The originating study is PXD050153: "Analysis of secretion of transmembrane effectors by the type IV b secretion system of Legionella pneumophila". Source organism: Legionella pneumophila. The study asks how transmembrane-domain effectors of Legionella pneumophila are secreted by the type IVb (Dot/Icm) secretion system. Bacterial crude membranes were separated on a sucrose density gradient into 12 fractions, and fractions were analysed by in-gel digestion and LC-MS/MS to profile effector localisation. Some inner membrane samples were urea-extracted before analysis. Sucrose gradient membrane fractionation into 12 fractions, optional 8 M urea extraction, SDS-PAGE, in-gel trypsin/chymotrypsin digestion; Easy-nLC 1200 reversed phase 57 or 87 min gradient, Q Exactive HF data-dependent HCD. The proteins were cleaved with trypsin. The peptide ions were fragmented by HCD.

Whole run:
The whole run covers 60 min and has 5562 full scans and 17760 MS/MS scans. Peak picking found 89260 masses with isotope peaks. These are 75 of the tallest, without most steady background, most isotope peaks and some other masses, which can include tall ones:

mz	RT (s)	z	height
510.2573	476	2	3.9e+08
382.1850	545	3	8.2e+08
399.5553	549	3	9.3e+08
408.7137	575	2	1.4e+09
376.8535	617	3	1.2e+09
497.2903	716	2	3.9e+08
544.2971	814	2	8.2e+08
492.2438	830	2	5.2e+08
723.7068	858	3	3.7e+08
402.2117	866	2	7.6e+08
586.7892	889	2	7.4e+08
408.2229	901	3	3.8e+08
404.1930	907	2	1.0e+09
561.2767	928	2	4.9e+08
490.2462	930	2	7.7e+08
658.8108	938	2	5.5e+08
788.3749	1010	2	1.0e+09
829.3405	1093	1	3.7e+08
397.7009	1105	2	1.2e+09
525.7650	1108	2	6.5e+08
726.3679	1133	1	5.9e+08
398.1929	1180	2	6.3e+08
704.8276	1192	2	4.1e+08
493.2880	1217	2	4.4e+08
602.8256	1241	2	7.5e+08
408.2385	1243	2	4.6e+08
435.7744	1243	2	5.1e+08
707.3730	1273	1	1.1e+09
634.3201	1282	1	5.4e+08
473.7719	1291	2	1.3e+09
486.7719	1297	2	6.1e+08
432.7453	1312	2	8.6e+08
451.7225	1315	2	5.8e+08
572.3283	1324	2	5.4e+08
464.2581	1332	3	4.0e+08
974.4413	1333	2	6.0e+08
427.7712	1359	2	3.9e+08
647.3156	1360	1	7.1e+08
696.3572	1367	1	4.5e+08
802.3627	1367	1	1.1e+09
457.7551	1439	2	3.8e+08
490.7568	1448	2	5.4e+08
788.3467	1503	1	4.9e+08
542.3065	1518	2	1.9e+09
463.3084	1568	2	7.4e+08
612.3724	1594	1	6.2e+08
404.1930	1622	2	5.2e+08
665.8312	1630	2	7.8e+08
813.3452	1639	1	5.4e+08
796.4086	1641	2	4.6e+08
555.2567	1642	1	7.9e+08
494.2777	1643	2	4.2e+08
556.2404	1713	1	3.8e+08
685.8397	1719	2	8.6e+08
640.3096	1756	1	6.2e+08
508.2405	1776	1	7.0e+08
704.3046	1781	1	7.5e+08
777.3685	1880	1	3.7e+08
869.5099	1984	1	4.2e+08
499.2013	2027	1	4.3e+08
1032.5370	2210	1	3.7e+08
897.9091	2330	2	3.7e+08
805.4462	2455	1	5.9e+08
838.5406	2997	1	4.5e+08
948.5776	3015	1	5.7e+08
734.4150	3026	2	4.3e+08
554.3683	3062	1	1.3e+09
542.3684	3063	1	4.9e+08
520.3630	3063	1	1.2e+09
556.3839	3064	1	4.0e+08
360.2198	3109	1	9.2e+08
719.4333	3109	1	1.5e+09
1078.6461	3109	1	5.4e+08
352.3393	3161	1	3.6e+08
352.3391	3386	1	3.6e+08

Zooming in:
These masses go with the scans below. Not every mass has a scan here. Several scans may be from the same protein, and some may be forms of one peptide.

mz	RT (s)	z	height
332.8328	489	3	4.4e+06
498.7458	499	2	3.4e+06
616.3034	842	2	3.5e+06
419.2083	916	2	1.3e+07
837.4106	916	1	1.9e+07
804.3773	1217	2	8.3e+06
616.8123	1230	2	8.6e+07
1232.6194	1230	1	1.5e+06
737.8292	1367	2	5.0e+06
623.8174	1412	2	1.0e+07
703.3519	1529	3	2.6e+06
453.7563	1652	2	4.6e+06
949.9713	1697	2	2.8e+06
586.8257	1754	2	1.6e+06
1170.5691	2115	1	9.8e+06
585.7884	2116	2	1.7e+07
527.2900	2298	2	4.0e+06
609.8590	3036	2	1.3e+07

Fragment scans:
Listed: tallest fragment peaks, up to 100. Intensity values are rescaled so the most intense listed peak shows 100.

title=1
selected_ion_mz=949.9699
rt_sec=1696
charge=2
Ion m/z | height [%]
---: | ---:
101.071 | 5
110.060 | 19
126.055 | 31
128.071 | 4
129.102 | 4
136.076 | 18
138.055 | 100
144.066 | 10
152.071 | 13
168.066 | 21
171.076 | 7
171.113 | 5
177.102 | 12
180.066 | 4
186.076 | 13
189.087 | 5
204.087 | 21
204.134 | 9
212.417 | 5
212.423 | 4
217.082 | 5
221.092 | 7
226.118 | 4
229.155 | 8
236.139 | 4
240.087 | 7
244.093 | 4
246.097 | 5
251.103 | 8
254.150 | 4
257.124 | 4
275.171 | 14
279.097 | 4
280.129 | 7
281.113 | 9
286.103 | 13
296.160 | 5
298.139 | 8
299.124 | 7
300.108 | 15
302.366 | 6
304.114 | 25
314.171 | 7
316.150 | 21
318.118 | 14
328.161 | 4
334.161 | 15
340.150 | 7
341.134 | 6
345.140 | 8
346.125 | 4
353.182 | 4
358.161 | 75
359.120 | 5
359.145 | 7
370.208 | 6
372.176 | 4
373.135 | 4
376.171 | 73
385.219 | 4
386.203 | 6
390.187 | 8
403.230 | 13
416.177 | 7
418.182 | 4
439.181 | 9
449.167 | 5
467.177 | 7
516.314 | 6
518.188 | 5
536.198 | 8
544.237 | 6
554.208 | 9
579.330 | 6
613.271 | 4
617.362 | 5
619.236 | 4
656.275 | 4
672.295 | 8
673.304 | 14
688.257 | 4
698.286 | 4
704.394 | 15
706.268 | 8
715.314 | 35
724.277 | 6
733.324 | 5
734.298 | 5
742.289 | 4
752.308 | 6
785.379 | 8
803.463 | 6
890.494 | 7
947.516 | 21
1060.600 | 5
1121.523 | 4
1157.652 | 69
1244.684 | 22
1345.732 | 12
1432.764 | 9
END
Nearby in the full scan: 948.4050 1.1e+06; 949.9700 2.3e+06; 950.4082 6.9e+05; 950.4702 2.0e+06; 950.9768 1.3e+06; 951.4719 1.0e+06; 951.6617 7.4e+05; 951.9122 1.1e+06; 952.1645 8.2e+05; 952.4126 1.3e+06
Interpreted peaks: 204.134 y2 +GK; 275.171 y3 +A; 403.230 y4 +Q; 516.314 y5 +I; 617.362 y6 +T; 704.394 y7 +S; 803.463 y8 +V; 890.494 y9 +S; 947.516 y10 +G; 1060.600 y11 +L; 1157.652 y12 +P; 579.330 y12^2; 1244.684 y13 +S; 1345.732 y14 +T; 1432.764 y15 +S; 189.087 b2 +ST; 304.114 b3 +D; 467.177 b4 +Y; 554.208 b5 +S; 742.289 b7 +TS; 129.102 y1-H2O; 385.219 y4-H2O; 386.203 y4-NH3; 171.076 b2-H2O; 286.103 b3-H2O; 449.167 b4-H2O; 536.198 b5-H2O; 724.277 b7-H2O; 439.181 a4; 257.124 int. QAG; 370.208 int. IQAG; 101.071 Q immonium; 136.076 Y immonium
Possible sequences:
  STDYSTSPLGSVSTIQAGK (prob. 0.99)
From: Conjugal transfer protein TraB (JBJ86_10230, A0AAN5PIB6)

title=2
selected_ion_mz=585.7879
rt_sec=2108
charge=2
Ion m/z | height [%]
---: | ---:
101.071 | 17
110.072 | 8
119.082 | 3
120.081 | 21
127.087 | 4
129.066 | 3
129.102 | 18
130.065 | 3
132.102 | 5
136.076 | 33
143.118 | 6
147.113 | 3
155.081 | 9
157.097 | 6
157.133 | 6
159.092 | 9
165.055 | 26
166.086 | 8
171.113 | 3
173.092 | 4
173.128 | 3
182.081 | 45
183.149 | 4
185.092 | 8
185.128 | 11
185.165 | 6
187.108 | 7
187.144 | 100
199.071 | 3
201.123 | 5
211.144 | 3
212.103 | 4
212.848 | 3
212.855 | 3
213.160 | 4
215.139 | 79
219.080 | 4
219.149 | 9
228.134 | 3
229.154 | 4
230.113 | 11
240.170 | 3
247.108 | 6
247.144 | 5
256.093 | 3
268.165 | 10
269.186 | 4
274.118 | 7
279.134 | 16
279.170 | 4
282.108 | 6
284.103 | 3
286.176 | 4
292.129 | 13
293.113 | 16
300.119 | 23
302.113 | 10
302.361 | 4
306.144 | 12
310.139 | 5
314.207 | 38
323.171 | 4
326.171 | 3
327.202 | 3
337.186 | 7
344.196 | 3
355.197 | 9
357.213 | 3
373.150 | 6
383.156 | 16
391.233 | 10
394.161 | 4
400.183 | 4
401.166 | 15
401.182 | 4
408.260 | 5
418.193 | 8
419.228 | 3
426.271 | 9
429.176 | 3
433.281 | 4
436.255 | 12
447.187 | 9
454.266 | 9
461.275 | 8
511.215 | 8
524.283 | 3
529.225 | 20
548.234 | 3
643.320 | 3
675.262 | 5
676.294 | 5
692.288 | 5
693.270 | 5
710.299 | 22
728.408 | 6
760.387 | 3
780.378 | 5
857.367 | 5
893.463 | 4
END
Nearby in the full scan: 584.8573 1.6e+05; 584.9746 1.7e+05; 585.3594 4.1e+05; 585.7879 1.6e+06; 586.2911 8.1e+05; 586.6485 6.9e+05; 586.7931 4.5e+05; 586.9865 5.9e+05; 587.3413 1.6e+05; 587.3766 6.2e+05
Interpreted peaks: 182.081 y1 +Y; 310.139 y2 +Q; 710.299 y6; 857.367 y7 +F; 215.139 b2 +TI; 314.207 b3 +V; 461.275 b4 +F; 760.387 b7 +PSD; 292.129 y2-H2O; 293.113 y2-NH3; 394.161 y3-NH3; 692.288 y6-H2O; 693.270 y6-NH3; 187.144 a2; 433.281 a4; 282.108 int. PSD-H2O; 300.119 int. PSD; 344.196 int. VFP; 401.166 int. PSDT; 447.187 int. FPSD; 529.225 int. PSDTQ; 101.071 Q immonium; 120.081 F immonium; 136.076 Y immonium
Possible sequences:
  TIVFPSDTQY (prob. 0.99)
From: Outer membrane protein (JBK99_12835, A0A378KCP8)

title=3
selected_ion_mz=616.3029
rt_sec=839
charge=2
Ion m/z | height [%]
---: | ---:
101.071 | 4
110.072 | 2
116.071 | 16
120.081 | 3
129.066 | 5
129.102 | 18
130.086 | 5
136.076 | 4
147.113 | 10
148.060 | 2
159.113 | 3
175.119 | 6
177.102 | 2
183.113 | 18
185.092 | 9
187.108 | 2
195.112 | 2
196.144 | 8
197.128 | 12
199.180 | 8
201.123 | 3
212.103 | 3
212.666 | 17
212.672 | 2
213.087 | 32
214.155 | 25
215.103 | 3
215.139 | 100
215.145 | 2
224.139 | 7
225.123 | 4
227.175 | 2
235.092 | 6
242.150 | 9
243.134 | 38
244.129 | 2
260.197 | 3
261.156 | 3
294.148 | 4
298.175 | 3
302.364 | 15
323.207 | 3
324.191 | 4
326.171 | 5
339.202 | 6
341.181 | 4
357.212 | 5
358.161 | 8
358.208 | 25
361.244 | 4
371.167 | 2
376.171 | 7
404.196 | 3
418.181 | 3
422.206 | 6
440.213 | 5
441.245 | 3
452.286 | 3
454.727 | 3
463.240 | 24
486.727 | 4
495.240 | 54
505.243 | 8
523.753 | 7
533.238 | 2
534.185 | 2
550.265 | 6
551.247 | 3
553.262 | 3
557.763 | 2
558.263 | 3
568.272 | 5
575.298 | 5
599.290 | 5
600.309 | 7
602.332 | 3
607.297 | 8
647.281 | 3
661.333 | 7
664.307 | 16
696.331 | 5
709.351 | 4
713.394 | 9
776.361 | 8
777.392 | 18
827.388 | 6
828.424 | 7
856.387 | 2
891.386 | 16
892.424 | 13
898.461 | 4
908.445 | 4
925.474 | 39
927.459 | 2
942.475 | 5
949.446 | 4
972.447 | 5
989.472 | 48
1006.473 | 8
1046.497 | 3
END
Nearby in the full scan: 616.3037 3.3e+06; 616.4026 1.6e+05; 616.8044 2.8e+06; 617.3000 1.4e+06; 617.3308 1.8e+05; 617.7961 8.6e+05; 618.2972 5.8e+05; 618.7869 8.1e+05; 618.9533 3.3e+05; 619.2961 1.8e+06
Interpreted peaks: 147.113 y1 +K; 261.156 y2 +N; 358.208 y3 +P; 505.243 y4 +M(ox); 661.333 y6 +GV; 776.361 y7 +D; 891.386 y8 +D; 242.150 b2 +QI; 129.102 y1-H2O; 130.086 y1-NH3; 244.129 y2-NH3; 341.181 y3-NH3; 441.245 y4-CH4SO; 294.148 y5-NH3^2; 827.388 y8-CH4SO; 972.447 y9-H2O; 486.727 y9-H2O^2; 224.139 b2-H2O; 225.123 b2-NH3; 323.207 b3-H2O; 324.191 b3-NH3; 553.262 b5-H2O; 709.351 b7-H2O; 856.387 b8-H2O; 101.071 a1; 214.155 a2; 607.297 p-H2O^2
Possible sequences:
  QIVDDGVM(ox)PNK (prob. 0.99)
From: Conjugal transfer protein TraB (JBJ86_10230, A0AAN5PIB6)

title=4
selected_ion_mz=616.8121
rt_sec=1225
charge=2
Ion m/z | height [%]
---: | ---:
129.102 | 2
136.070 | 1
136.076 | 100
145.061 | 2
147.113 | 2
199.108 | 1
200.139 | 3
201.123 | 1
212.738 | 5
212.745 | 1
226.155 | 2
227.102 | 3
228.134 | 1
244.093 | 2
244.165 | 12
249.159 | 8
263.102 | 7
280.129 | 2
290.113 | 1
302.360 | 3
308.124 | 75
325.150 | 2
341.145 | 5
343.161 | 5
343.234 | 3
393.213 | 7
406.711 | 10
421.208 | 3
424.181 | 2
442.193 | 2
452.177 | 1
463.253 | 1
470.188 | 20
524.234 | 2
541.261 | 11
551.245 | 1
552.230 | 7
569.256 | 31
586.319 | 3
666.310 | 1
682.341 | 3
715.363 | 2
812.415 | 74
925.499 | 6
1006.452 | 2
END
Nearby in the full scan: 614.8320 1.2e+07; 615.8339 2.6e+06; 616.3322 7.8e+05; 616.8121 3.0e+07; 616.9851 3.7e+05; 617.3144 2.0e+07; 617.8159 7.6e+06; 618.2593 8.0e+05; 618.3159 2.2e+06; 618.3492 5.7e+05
Interpreted peaks: 147.113 y1 +K; 244.165 y2 +P; 343.234 y3 +V; 586.319 y5 +NE; 715.363 y6 +E; 812.415 y7 +P; 406.711 y7^2; 925.499 y8 +I; 463.253 y8^2; 145.061 b2 +SG; 308.124 b3 +Y; 421.208 b4 +I; 129.102 y1-H2O; 226.155 y2-H2O; 290.113 b3-H2O; 280.129 a3; 393.213 a4; 199.108 int. PE-CO; 227.102 int. PE; 244.093 int. EN; 325.150 int. NEV-H2O; 341.145 int. PEN; 343.161 int. NEV; 470.188 int. PENE; 569.256 int. PENEV; 666.310 int. PENEVP; 136.076 Y immonium
Possible sequences:
  SGYIPENEVPK (prob. 0.99)
From: LphA (DotK) (lphA, O53086)

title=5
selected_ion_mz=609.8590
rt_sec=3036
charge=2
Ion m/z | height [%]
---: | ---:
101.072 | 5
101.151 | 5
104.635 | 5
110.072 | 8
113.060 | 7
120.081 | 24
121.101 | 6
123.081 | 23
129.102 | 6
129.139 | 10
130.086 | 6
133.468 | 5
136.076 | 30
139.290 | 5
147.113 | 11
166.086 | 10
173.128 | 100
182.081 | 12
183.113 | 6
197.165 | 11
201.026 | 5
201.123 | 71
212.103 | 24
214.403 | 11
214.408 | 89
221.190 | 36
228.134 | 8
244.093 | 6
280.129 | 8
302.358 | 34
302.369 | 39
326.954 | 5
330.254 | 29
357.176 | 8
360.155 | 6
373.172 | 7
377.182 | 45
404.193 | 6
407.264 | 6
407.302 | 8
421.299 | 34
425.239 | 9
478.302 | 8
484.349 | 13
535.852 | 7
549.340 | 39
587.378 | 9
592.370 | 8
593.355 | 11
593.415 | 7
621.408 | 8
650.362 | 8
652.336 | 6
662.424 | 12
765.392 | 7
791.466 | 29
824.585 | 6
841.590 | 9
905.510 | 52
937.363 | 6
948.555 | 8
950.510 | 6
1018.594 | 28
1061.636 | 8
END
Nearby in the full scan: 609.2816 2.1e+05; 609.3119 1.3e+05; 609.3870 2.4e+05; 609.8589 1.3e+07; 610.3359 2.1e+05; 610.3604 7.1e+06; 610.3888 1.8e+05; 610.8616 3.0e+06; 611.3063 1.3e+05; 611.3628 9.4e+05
Interpreted peaks: 147.113 y1 +K; 407.264 y3 +FL; 478.302 y4 +A; 549.340 y5 +A; 662.424 y6 +I; 791.466 y7 +E; 905.510 y8 +N; 1018.594 y9 +L; 201.123 b2 +SL; 129.102 y1-H2O; 130.086 y1-NH3; 183.113 b2-H2O; 173.128 a2; 357.176 int. LNE; 120.081 F immonium
Possible sequences:
  SLLNEIAAFLK (prob. 0.99)
From: LphA (DotK) (lphA, O53086)

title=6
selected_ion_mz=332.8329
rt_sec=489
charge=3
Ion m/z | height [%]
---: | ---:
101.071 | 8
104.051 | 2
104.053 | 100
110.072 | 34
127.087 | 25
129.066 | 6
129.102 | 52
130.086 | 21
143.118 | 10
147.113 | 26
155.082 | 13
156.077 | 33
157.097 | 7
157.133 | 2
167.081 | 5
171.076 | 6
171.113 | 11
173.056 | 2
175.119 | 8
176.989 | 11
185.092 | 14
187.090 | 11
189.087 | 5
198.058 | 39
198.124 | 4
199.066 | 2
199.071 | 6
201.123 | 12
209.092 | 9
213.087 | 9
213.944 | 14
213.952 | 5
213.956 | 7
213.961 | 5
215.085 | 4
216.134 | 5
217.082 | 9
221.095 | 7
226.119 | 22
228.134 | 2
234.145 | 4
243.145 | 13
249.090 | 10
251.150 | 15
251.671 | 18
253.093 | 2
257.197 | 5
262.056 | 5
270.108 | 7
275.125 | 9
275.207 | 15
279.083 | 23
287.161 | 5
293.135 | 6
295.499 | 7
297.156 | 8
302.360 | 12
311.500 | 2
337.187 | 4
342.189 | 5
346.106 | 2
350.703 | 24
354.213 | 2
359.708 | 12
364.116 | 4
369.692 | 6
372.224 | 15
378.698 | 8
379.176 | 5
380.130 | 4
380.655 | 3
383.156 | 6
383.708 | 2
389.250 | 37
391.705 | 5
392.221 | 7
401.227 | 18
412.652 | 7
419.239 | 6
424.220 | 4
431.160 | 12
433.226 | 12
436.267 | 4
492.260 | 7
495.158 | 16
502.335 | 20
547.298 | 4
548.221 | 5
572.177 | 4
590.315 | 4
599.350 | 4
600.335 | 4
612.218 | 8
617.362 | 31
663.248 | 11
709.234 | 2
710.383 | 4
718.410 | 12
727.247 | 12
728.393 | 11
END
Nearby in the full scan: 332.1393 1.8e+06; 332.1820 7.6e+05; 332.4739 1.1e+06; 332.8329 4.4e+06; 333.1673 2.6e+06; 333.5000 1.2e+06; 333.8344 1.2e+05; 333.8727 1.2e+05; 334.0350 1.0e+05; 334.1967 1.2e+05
Interpreted peaks: 147.113 y1 +K; 275.207 y2 +K; 389.250 y3 +N; 502.335 y4 +L; 251.671 y4^2; 617.362 y5 +D; 718.410 y6 +T; 359.708 y6^2; 433.226 y7^2 +M(ox); 279.083 b2 +MM(ox); 380.130 b3 +T; 495.158 b4 +D; 129.102 y1-H2O; 130.086 y1-NH3; 257.197 y2-H2O; 372.224 y3-NH3; 599.350 y5-H2O; 600.335 y5-NH3; 350.703 y6-H2O^2; 401.227 y7-CH4SO^2; 424.220 y7-H2O^2; 215.085 b2-CH4SO; 431.160 b4-CH4SO; 311.500 p-CH4SO^3; 346.106 int. M(ox)TD-H2O; 364.116 int. M(ox)TD; 104.053 M immonium
Possible sequences:
  MM(ox)TDLNKK (prob. 0.85)
  M(ox)MTDLNKK (prob. 0.10)
From: LphA (DotK) (lphA, O53086)

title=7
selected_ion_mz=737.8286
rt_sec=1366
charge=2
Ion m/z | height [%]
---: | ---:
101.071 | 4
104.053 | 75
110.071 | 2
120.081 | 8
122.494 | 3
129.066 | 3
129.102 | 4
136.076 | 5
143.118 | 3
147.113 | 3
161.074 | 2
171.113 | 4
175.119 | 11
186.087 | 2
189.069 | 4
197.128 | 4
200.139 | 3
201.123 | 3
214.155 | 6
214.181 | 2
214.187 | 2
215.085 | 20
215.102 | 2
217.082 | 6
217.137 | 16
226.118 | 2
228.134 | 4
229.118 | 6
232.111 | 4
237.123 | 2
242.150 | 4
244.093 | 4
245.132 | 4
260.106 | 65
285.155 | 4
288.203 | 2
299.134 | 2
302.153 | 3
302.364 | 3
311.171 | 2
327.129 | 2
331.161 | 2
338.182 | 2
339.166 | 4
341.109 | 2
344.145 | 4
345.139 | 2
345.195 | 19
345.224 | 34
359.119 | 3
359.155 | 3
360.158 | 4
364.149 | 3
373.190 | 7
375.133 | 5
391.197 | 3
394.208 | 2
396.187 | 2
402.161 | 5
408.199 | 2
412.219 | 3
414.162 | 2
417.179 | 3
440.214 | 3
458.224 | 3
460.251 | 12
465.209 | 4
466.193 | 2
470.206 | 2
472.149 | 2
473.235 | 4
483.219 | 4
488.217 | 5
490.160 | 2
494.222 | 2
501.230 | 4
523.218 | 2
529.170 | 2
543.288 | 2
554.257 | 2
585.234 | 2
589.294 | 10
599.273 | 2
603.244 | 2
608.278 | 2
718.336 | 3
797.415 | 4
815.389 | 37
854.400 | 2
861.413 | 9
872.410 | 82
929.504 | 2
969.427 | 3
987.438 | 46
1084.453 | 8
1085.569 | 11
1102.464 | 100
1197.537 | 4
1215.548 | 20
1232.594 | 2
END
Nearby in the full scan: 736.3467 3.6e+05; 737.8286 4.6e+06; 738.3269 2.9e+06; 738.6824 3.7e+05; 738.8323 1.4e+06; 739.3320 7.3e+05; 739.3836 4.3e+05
Interpreted peaks: 175.119 y1 +R; 288.203 y2 +L; 345.224 y3 +G; 460.251 y4 +D; 589.294 y5 +E; 718.336 y6 +E; 815.389 y7 +P; 408.199 y7^2; 872.410 y8 +G; 987.438 y9 +D; 494.222 y9^2; 1102.464 y10 +D; 1215.548 y11 +I; 608.278 y11^2; 129.066 b2 +AG; 260.106 b3 +M; 373.190 b4 +I; 488.217 b5 +D; 603.244 b6 +D; 854.400 y8-H2O; 969.427 y9-H2O; 1084.453 y10-H2O; 1197.537 y11-H2O; 599.273 y11-H2O^2; 470.206 b5-H2O; 585.234 b6-H2O; 101.071 a2; 232.111 a3; 345.195 a4; 143.118 int. GL-CO; 161.074 int. GM-CO; 171.113 int. GL; 189.069 int. GM; 201.123 int. ID-CO; 217.137 int. MI-CO; 229.118 int. ID; 245.132 int. MI; 302.153 int. GMI; 344.145 int. IDD; 360.158 int. MID; 417.179 int. GMID; 104.053 M immonium
Possible sequences:
  AGMIDDGPEEDGLR (prob. 0.99)
From: Outer membrane protein (JBK99_12835, A0A378KCP8)

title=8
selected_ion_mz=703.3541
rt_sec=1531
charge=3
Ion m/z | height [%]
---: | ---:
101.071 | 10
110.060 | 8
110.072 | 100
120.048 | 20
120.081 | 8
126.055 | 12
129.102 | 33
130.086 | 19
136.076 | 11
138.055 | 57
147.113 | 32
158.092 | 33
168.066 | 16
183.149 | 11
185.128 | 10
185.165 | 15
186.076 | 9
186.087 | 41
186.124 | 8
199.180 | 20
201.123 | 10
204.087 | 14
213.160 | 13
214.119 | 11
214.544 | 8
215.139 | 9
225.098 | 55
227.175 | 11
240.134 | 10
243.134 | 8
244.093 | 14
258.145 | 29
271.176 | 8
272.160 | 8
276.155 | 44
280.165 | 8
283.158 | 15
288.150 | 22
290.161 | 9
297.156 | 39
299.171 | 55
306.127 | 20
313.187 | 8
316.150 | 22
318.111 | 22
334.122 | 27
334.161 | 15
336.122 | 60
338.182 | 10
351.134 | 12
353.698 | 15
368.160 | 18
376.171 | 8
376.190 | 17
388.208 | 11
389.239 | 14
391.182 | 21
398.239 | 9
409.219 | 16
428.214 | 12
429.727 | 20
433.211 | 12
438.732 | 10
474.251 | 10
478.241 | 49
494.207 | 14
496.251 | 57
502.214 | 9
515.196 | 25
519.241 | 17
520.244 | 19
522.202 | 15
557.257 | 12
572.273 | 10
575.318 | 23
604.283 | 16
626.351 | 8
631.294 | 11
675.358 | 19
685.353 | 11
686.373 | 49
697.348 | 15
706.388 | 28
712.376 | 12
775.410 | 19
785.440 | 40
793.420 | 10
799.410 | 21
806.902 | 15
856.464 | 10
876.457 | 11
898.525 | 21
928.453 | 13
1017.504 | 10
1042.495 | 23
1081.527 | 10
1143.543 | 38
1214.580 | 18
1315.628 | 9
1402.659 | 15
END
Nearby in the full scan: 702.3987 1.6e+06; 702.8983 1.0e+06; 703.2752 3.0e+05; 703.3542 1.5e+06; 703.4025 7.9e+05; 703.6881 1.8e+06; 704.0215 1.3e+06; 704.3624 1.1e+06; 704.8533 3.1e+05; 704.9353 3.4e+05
Interpreted peaks: 147.113 y1 +K; 276.155 y2 +E; 389.239 y3 +I; 575.318 y4 +W; 712.376 y5 +H; 799.410 y6 +S; 928.453 y7 +E; 1042.495 y8 +N; 1143.543 y9 +T; 572.273 y9^2; 1214.580 y10 +A; 1315.628 y11 +T; 1402.659 y12 +S; 806.902 y14^2 +PI; 225.098 b2 +HS; 338.182 b3 +L; 409.219 b4 +A; 496.251 b5 +S; 297.156 b6^2 +P; 706.388 b7 +I; 353.698 b7^2; 793.420 b8 +S; 129.102 y1-H2O; 130.086 y1-NH3; 258.145 y2-H2O; 478.241 b5-H2O; 288.150 b6-H2O^2; 775.410 b8-H2O; 388.208 b8-H2O^2; 876.457 b9-H2O; 438.732 b9-H2O^2; 474.251 b10-H2O^2; 697.348 p-H2O^3; 185.128 int. LA; 201.123 int. SL; 215.139 int. IE-CO; 243.134 int. IE; 244.093 int. NE; 272.160 int. SLA; 110.072 H immonium
Possible sequences:
  HSLASPISTATNESHWIEK (prob. 0.99)
From: Conjugal transfer protein TraB (JBJ86_10230, A0AAN5PIB6)

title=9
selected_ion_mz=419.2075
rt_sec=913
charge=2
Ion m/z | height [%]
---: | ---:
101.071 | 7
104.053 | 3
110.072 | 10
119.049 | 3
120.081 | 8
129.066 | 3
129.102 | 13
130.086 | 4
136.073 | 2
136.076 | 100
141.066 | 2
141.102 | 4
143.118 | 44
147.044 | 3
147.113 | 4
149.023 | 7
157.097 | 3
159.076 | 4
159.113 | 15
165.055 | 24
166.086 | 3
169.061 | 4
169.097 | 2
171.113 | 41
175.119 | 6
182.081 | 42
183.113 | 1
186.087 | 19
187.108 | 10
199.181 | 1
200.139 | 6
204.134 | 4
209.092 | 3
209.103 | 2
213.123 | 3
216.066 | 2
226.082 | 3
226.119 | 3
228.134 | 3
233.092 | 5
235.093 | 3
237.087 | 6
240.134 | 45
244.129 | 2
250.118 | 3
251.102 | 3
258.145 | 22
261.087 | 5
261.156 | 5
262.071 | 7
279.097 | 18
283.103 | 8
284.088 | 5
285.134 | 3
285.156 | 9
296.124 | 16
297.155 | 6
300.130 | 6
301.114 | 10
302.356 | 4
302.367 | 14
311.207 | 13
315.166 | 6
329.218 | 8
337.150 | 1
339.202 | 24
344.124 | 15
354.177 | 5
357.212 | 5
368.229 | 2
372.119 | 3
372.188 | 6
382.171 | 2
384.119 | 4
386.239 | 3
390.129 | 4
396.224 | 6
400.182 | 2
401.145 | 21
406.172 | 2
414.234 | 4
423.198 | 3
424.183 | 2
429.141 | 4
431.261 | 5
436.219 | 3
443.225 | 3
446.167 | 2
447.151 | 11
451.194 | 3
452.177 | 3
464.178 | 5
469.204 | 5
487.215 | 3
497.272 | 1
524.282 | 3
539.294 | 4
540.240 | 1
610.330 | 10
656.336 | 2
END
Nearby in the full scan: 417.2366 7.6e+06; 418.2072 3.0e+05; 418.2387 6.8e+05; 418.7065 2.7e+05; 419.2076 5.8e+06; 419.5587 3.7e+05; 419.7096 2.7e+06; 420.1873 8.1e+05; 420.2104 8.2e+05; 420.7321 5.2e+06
Interpreted peaks: 182.081 y1 +Y; 296.124 y2 +N; 424.183 y3 +Q; 171.113 b2 +VA; 258.145 b3 +S; 357.212 b4 +V; 414.234 b5 +G; 656.336 b7 +QN; 279.097 y2-NH3; 406.172 y3-H2O; 464.178 y4-NH3; 240.134 b3-H2O; 339.202 b4-H2O; 396.224 b5-H2O; 524.282 b6-H2O; 143.118 a2; 329.218 a4; 386.239 a5; 129.102 int. VG-CO; 141.066 int. AS-H2O; 157.097 int. VG; 159.076 int. AS; 159.113 int. SV-CO; 169.097 int. SV-H2O; 186.087 int. GQ; 187.108 int. SV; 226.119 int. SVG-H2O; 244.129 int. SVG; 285.156 int. VGQ; 300.130 int. GQN; 315.166 int. ASVG; 372.188 int. SVGQ; 101.071 Q immonium; 136.076 Y immonium
Possible sequences:
  VASVGQNY (prob. 0.99)
From: LphA (DotK) (lphA, O53086)

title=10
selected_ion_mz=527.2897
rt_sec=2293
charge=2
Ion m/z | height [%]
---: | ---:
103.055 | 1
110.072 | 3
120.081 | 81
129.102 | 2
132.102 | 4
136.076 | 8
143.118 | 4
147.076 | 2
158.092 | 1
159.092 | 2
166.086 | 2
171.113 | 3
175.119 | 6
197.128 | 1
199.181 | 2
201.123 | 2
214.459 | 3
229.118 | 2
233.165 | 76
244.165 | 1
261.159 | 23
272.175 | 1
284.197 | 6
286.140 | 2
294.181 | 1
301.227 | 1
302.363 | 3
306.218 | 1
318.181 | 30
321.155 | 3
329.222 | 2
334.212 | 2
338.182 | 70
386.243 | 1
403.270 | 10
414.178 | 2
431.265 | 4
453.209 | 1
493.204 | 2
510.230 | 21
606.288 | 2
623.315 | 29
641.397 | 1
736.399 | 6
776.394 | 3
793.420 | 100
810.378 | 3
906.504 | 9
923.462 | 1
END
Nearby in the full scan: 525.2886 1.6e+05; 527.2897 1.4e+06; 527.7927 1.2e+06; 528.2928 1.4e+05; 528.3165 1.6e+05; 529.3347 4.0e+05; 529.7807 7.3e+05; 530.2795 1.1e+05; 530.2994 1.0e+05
Interpreted peaks: 175.119 y1 +R; 338.182 y2 +Y; 453.209 y3 +D; 510.230 y4 +G; 623.315 y5 +I; 736.399 y6 +L; 793.420 y7 +G; 906.504 y8 +L; 261.159 b2 +FL; 318.181 b3 +G; 431.265 b4 +L; 158.092 y1-NH3; 321.155 y2-NH3; 493.204 y4-NH3; 606.288 y5-NH3; 776.394 y7-NH3; 233.165 a2; 403.270 a4; 143.118 int. LG-CO; 171.113 int. LG; 284.197 int. LGL; 286.140 int. IGD; 120.081 F immonium; 136.076 Y immonium
Possible sequences:
  FLGLIGDYR (prob. 0.99)
From: Outer membrane protein (JBK99_12835, A0A378KCP8)

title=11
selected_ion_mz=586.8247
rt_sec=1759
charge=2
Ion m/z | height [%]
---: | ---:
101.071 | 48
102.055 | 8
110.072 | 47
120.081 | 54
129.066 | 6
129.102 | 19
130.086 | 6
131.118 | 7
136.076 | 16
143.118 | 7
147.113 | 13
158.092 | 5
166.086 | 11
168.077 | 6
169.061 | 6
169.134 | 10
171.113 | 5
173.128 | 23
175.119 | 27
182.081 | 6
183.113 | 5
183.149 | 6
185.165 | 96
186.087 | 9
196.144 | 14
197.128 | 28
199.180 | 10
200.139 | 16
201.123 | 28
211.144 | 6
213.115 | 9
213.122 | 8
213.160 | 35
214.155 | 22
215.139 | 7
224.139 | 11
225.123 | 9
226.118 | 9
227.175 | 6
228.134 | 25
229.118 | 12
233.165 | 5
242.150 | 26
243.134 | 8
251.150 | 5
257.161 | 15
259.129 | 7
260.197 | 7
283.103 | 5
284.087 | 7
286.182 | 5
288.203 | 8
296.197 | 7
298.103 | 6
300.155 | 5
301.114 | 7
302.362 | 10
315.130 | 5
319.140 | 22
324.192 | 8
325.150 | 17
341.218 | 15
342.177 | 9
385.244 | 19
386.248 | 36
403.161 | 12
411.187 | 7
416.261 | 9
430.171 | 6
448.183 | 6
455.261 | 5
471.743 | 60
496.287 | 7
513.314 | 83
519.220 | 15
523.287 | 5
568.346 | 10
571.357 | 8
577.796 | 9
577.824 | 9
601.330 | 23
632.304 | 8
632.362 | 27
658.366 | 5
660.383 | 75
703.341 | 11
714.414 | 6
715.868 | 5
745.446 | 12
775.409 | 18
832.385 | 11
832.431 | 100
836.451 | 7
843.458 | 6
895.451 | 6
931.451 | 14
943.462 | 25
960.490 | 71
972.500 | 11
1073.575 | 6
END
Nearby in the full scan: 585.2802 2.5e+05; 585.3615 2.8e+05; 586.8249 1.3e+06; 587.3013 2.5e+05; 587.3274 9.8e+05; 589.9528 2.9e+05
Interpreted peaks: 175.119 y1 +R; 288.203 y2 +L; 416.261 y3 +Q; 513.314 y4 +P; 660.383 y5 +F; 775.409 y6 +D; 832.431 y7 +G; 960.490 y8 +Q; 1073.575 y9 +L; 213.160 b2 +VL; 341.218 b3 +Q; 158.092 y1-NH3; 496.287 y4-NH3; 943.462 y8-NH3; 471.743 y8-H2O^2; 324.192 b3-NH3; 185.165 a2; 577.824 p-H2O^2; 186.087 int. QG; 214.155 int. LQ-CO; 226.118 int. PQ; 242.150 int. LQ; 301.114 int. QGD; 448.183 int. QGDF; 101.071 Q immonium; 120.081 F immonium
Possible sequences:
  VLQGDFPQLR (prob. 0.99)
From: 3-methyl-2-oxobutanoate dehydrogenase (2-methylpropanoyl-transferring) (JBJ86_00385, A0A2S6F2U4)

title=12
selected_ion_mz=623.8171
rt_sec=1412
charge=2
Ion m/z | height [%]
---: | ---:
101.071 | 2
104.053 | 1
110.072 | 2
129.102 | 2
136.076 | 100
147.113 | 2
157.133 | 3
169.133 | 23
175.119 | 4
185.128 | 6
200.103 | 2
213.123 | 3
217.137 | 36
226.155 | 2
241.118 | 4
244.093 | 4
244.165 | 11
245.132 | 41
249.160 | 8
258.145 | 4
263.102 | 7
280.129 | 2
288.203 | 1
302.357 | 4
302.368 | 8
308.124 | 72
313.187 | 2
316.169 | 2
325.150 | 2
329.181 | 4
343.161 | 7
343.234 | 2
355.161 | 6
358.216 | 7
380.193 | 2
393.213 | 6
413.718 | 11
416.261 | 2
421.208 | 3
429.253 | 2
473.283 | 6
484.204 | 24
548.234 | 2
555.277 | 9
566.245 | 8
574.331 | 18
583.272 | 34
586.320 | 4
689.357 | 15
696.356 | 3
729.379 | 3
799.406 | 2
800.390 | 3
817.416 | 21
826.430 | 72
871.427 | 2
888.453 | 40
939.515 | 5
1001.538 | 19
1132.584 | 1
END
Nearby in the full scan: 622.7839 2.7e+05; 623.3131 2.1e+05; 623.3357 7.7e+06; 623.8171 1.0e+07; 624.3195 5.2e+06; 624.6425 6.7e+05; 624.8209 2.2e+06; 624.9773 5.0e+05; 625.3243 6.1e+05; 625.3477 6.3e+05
Compared with scan 4, the neutral mass is about 14.01 Da heavier. Recurring here: that scan's b3, b4, y1, y2, y3 and y5. Moved by the same mass, divided by the ion's charge: that scan's y6 to 729.379, y7 to 826.430, y7^2 to 413.718, y8 to 939.515.
Interpreted peaks: 147.113 y1 +K; 244.165 y2 +P; 343.234 y3 +V; 586.320 y5 +NE; 729.379 y6 +E(me); 826.430 y7 +P; 413.718 y7^2; 939.515 y8 +I; 308.124 b3 +SGY; 421.208 b4 +I; 129.102 y1-H2O; 226.155 y2-H2O; 280.129 a3; 393.213 a4; 213.123 int. PE(me)-CO; 241.118 int. PE(me); 244.093 int. NE; 325.150 int. NEV-H2O; 343.161 int. NEV; 355.161 int. PE(me)N; 484.204 int. PE(me)NE; 583.272 int. PE(me)NEV; 136.076 Y immonium
Possible sequences:
  SGYIPE(me)NEVPK (prob. 0.85)
From: LphA (DotK) (lphA, O53086)

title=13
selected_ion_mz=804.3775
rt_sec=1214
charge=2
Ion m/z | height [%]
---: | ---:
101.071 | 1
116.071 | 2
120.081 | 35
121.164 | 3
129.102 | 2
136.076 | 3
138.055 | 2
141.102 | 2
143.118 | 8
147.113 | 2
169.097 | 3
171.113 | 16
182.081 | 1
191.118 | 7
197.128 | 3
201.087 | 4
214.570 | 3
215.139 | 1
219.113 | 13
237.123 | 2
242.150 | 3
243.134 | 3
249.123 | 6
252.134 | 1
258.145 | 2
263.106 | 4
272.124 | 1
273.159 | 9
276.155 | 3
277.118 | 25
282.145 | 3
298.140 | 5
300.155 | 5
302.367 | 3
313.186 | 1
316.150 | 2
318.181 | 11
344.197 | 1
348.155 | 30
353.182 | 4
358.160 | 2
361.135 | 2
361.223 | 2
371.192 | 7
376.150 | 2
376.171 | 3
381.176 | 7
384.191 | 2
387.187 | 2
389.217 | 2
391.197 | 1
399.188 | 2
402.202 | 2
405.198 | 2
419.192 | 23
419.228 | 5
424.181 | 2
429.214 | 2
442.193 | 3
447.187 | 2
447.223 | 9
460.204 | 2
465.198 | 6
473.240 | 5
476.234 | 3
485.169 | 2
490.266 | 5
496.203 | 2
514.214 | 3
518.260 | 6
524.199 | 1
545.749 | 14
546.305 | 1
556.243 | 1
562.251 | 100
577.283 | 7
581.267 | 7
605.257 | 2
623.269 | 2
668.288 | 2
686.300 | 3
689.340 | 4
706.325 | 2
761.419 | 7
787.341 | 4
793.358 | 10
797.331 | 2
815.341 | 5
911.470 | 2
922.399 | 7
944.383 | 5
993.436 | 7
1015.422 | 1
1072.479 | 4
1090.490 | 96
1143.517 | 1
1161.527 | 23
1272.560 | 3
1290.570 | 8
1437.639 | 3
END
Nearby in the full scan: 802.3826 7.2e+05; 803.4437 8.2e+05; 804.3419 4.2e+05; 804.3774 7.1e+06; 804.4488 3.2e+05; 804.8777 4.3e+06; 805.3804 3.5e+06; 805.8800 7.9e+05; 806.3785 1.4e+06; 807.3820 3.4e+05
Interpreted peaks: 147.113 y1 +K; 276.155 y2 +E; 405.198 y3 +E; 476.234 y4 +A; 577.283 y5 +T; 706.325 y6 +E; 793.358 y7 +S; 922.399 y8 +E; 993.436 y9 +A; 1090.490 y10 +P; 545.749 y10^2; 1161.527 y11 +A; 581.267 y11^2; 1290.570 y12 +E; 1437.639 y13 +F; 171.113 b2 +VA; 318.181 b3 +F; 447.223 b4 +E; 518.260 b5 +A; 129.102 y1-H2O; 258.145 y2-H2O; 387.187 y3-H2O; 1072.479 y10-H2O; 1143.517 y11-H2O; 1272.560 y12-H2O; 429.214 b4-H2O; 143.118 a2; 419.228 a4; 490.266 a5; 141.102 int. AP-CO; 169.097 int. AP; 191.118 int. AF-CO; 201.087 int. EA; 219.113 int. AF; 249.123 int. FE-CO; 277.118 int. FE; 298.140 int. EAP; 348.155 int. AFE; 419.192 int. AFEA; 514.214 int. PAESE; 120.081 F immonium
Possible sequences:
  VAFEAPAESETAEEK (prob. 0.99)
From: Conjugal transfer protein TraB (JBJ86_10230, A0AAN5PIB6)

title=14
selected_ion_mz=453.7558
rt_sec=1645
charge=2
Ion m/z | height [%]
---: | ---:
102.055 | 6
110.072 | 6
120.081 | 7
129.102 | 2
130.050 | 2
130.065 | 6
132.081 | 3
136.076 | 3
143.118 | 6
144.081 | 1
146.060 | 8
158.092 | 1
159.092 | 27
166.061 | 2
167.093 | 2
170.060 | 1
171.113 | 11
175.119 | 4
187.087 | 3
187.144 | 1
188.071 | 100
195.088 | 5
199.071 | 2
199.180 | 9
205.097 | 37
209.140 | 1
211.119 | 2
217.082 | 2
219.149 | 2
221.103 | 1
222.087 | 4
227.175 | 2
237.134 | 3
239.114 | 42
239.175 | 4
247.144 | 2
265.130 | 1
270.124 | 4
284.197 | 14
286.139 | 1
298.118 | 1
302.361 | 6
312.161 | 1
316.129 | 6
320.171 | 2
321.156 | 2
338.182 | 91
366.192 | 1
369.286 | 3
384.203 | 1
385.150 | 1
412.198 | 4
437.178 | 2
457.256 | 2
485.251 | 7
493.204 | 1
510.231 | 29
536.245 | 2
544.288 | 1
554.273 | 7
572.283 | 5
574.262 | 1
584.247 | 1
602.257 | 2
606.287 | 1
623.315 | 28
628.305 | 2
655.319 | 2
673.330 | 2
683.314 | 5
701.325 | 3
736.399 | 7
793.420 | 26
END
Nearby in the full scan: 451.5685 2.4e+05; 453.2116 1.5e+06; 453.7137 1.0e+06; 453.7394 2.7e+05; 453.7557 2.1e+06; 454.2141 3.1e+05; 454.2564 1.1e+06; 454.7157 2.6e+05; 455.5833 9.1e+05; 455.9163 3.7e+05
Relative to scan 10, the neutral mass is about 147.07 Da lighter. The peaks in common include that scan's y1, y2, y4, y5, y6 and y7. Shifted by that mass: that scan's b3 to 171.113 (b2 here), b4 to 284.197 (b3 here).
Interpreted peaks: 175.119 y1 +R; 338.182 y2 +Y; 510.231 y4 +GD; 623.315 y5 +I; 312.161 y5^2; 736.399 y6 +L; 793.420 y7 +G; 171.113 b2 +LG; 284.197 b3 +L; 158.092 y1-NH3; 320.171 y2-H2O; 321.156 y2-NH3; 493.204 y4-NH3; 606.287 y5-NH3; 143.118 a2; 286.139 int. IGD; 136.076 Y immonium
Possible sequences:
  LGLIGDYR (prob. 0.99)
From: Outer membrane protein (JBK99_12835, A0A378KCP8)

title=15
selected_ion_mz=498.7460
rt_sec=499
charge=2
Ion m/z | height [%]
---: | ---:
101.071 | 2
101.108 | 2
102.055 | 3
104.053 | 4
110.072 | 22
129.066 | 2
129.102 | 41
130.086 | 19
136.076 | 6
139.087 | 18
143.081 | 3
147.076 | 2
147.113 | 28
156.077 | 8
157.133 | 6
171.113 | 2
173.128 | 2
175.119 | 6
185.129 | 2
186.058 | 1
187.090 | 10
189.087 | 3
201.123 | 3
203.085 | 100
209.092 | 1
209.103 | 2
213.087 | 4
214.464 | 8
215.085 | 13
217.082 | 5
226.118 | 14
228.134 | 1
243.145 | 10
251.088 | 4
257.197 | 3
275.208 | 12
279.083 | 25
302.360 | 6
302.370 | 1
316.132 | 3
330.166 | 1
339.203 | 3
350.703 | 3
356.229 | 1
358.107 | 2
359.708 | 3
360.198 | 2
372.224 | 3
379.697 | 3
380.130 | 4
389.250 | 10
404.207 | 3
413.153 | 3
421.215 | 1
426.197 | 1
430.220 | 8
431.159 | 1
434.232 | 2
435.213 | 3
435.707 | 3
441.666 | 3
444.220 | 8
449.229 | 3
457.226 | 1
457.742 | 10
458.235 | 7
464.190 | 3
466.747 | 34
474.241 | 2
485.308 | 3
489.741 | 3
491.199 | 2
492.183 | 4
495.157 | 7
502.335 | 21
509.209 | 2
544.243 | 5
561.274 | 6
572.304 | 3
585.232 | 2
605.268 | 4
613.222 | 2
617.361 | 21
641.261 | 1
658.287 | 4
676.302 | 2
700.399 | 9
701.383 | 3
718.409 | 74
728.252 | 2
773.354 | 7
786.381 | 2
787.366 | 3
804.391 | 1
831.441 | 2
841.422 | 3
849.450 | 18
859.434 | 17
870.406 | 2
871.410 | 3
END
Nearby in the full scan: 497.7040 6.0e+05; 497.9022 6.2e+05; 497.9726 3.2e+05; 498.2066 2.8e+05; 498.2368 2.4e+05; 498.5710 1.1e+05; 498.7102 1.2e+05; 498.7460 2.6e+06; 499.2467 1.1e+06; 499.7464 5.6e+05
Same neutral mass as scan 6, in a different charge state and at about the same time. A modification may sit on another residue here, which would move the fragments between the two sites. The peaks in common include scan 6's b4, y1, y2, y3, y4, y5, y6 and y6^2.
Interpreted peaks: 147.113 y1 +K; 275.208 y2 +K; 389.250 y3 +N; 502.335 y4 +L; 617.361 y5 +D; 718.409 y6 +T; 359.708 y6^2; 849.450 y7 +M; 279.083 b2 +M(ox)M; 380.130 b3 +T; 495.157 b4 +D; 129.102 y1-H2O; 130.086 y1-NH3; 257.197 y2-H2O; 372.224 y3-NH3; 485.308 y4-NH3; 700.399 y6-H2O; 701.383 y6-NH3; 350.703 y6-H2O^2; 831.441 y7-H2O; 215.085 b2-CH4SO; 316.132 b3-CH4SO; 431.159 b4-CH4SO; 544.243 b5-CH4SO; 658.287 b6-CH4SO; 786.381 b7-CH4SO; 251.088 a2; 466.747 p-CH4SO^2; 489.741 p-H2O^2; 330.166 int. TDL; 356.229 int. LNK; 101.108 K immonium; 104.053 M immonium
Possible sequences:
  M(ox)MTDLNKK (prob. 0.98)
From: LphA (DotK) (lphA, O53086)

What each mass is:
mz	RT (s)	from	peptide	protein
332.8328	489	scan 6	MM(ox)TDLNKK (site uncertain)	lphA
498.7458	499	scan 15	M(ox)MTDLNKK	lphA
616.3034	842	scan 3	QIVDDGVM(ox)PNK	Conjugal transfer protein TraB (A0AAN5PIB6)
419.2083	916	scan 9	VASVGQNY	lphA
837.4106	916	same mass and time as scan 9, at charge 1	VASVGQNY	lphA
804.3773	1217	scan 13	VAFEAPAESETAEEK	Conjugal transfer protein TraB (A0AAN5PIB6)
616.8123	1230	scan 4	SGYIPENEVPK	lphA
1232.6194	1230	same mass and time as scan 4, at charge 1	SGYIPENEVPK	lphA
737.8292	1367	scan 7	AGMIDDGPEEDGLR	Outer membrane protein (A0A378KCP8)
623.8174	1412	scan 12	SGYIPE(me)NEVPK	lphA
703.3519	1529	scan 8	HSLASPISTATNESHWIEK	Conjugal transfer protein TraB (A0AAN5PIB6)
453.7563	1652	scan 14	LGLIGDYR	Outer membrane protein (A0A378KCP8)
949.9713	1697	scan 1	STDYSTSPLGSVSTIQAGK	Conjugal transfer protein TraB (A0AAN5PIB6)
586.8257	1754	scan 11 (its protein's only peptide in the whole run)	VLQGDFPQLR	3-methyl-2-oxobutanoate dehydrogenase (2-methylpropanoyl-transferring) (A0A2S6F2U4) (rests on one peptide)
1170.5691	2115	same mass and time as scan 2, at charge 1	TIVFPSDTQY	Outer membrane protein (A0A378KCP8)
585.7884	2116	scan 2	TIVFPSDTQY	Outer membrane protein (A0A378KCP8)
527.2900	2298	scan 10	FLGLIGDYR	Outer membrane protein (A0A378KCP8)
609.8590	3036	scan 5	SLLNEIAAFLK	lphA

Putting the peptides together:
- Scans 1, 3, 8 and 13: 4 peptides of Conjugal transfer protein TraB (JBJ86_10230, A0AAN5PIB6). These scans cover residues 59-77, 228-238, 325-343 and 413-427 of its 439 residues.
- Scans 2, 7, 10 and 14: 4 peptides of Outer membrane protein (JBK99_12835, A0A378KCP8). These scans cover residues 305-337 of its 390 residues.
- Scans 4, 5, 6, 9, 12 and 15: 4 peptides of LphA (DotK) (lphA, O53086). These scans cover residues 30-40, 56-63, 67-74 and 97-107 of its 189 residues.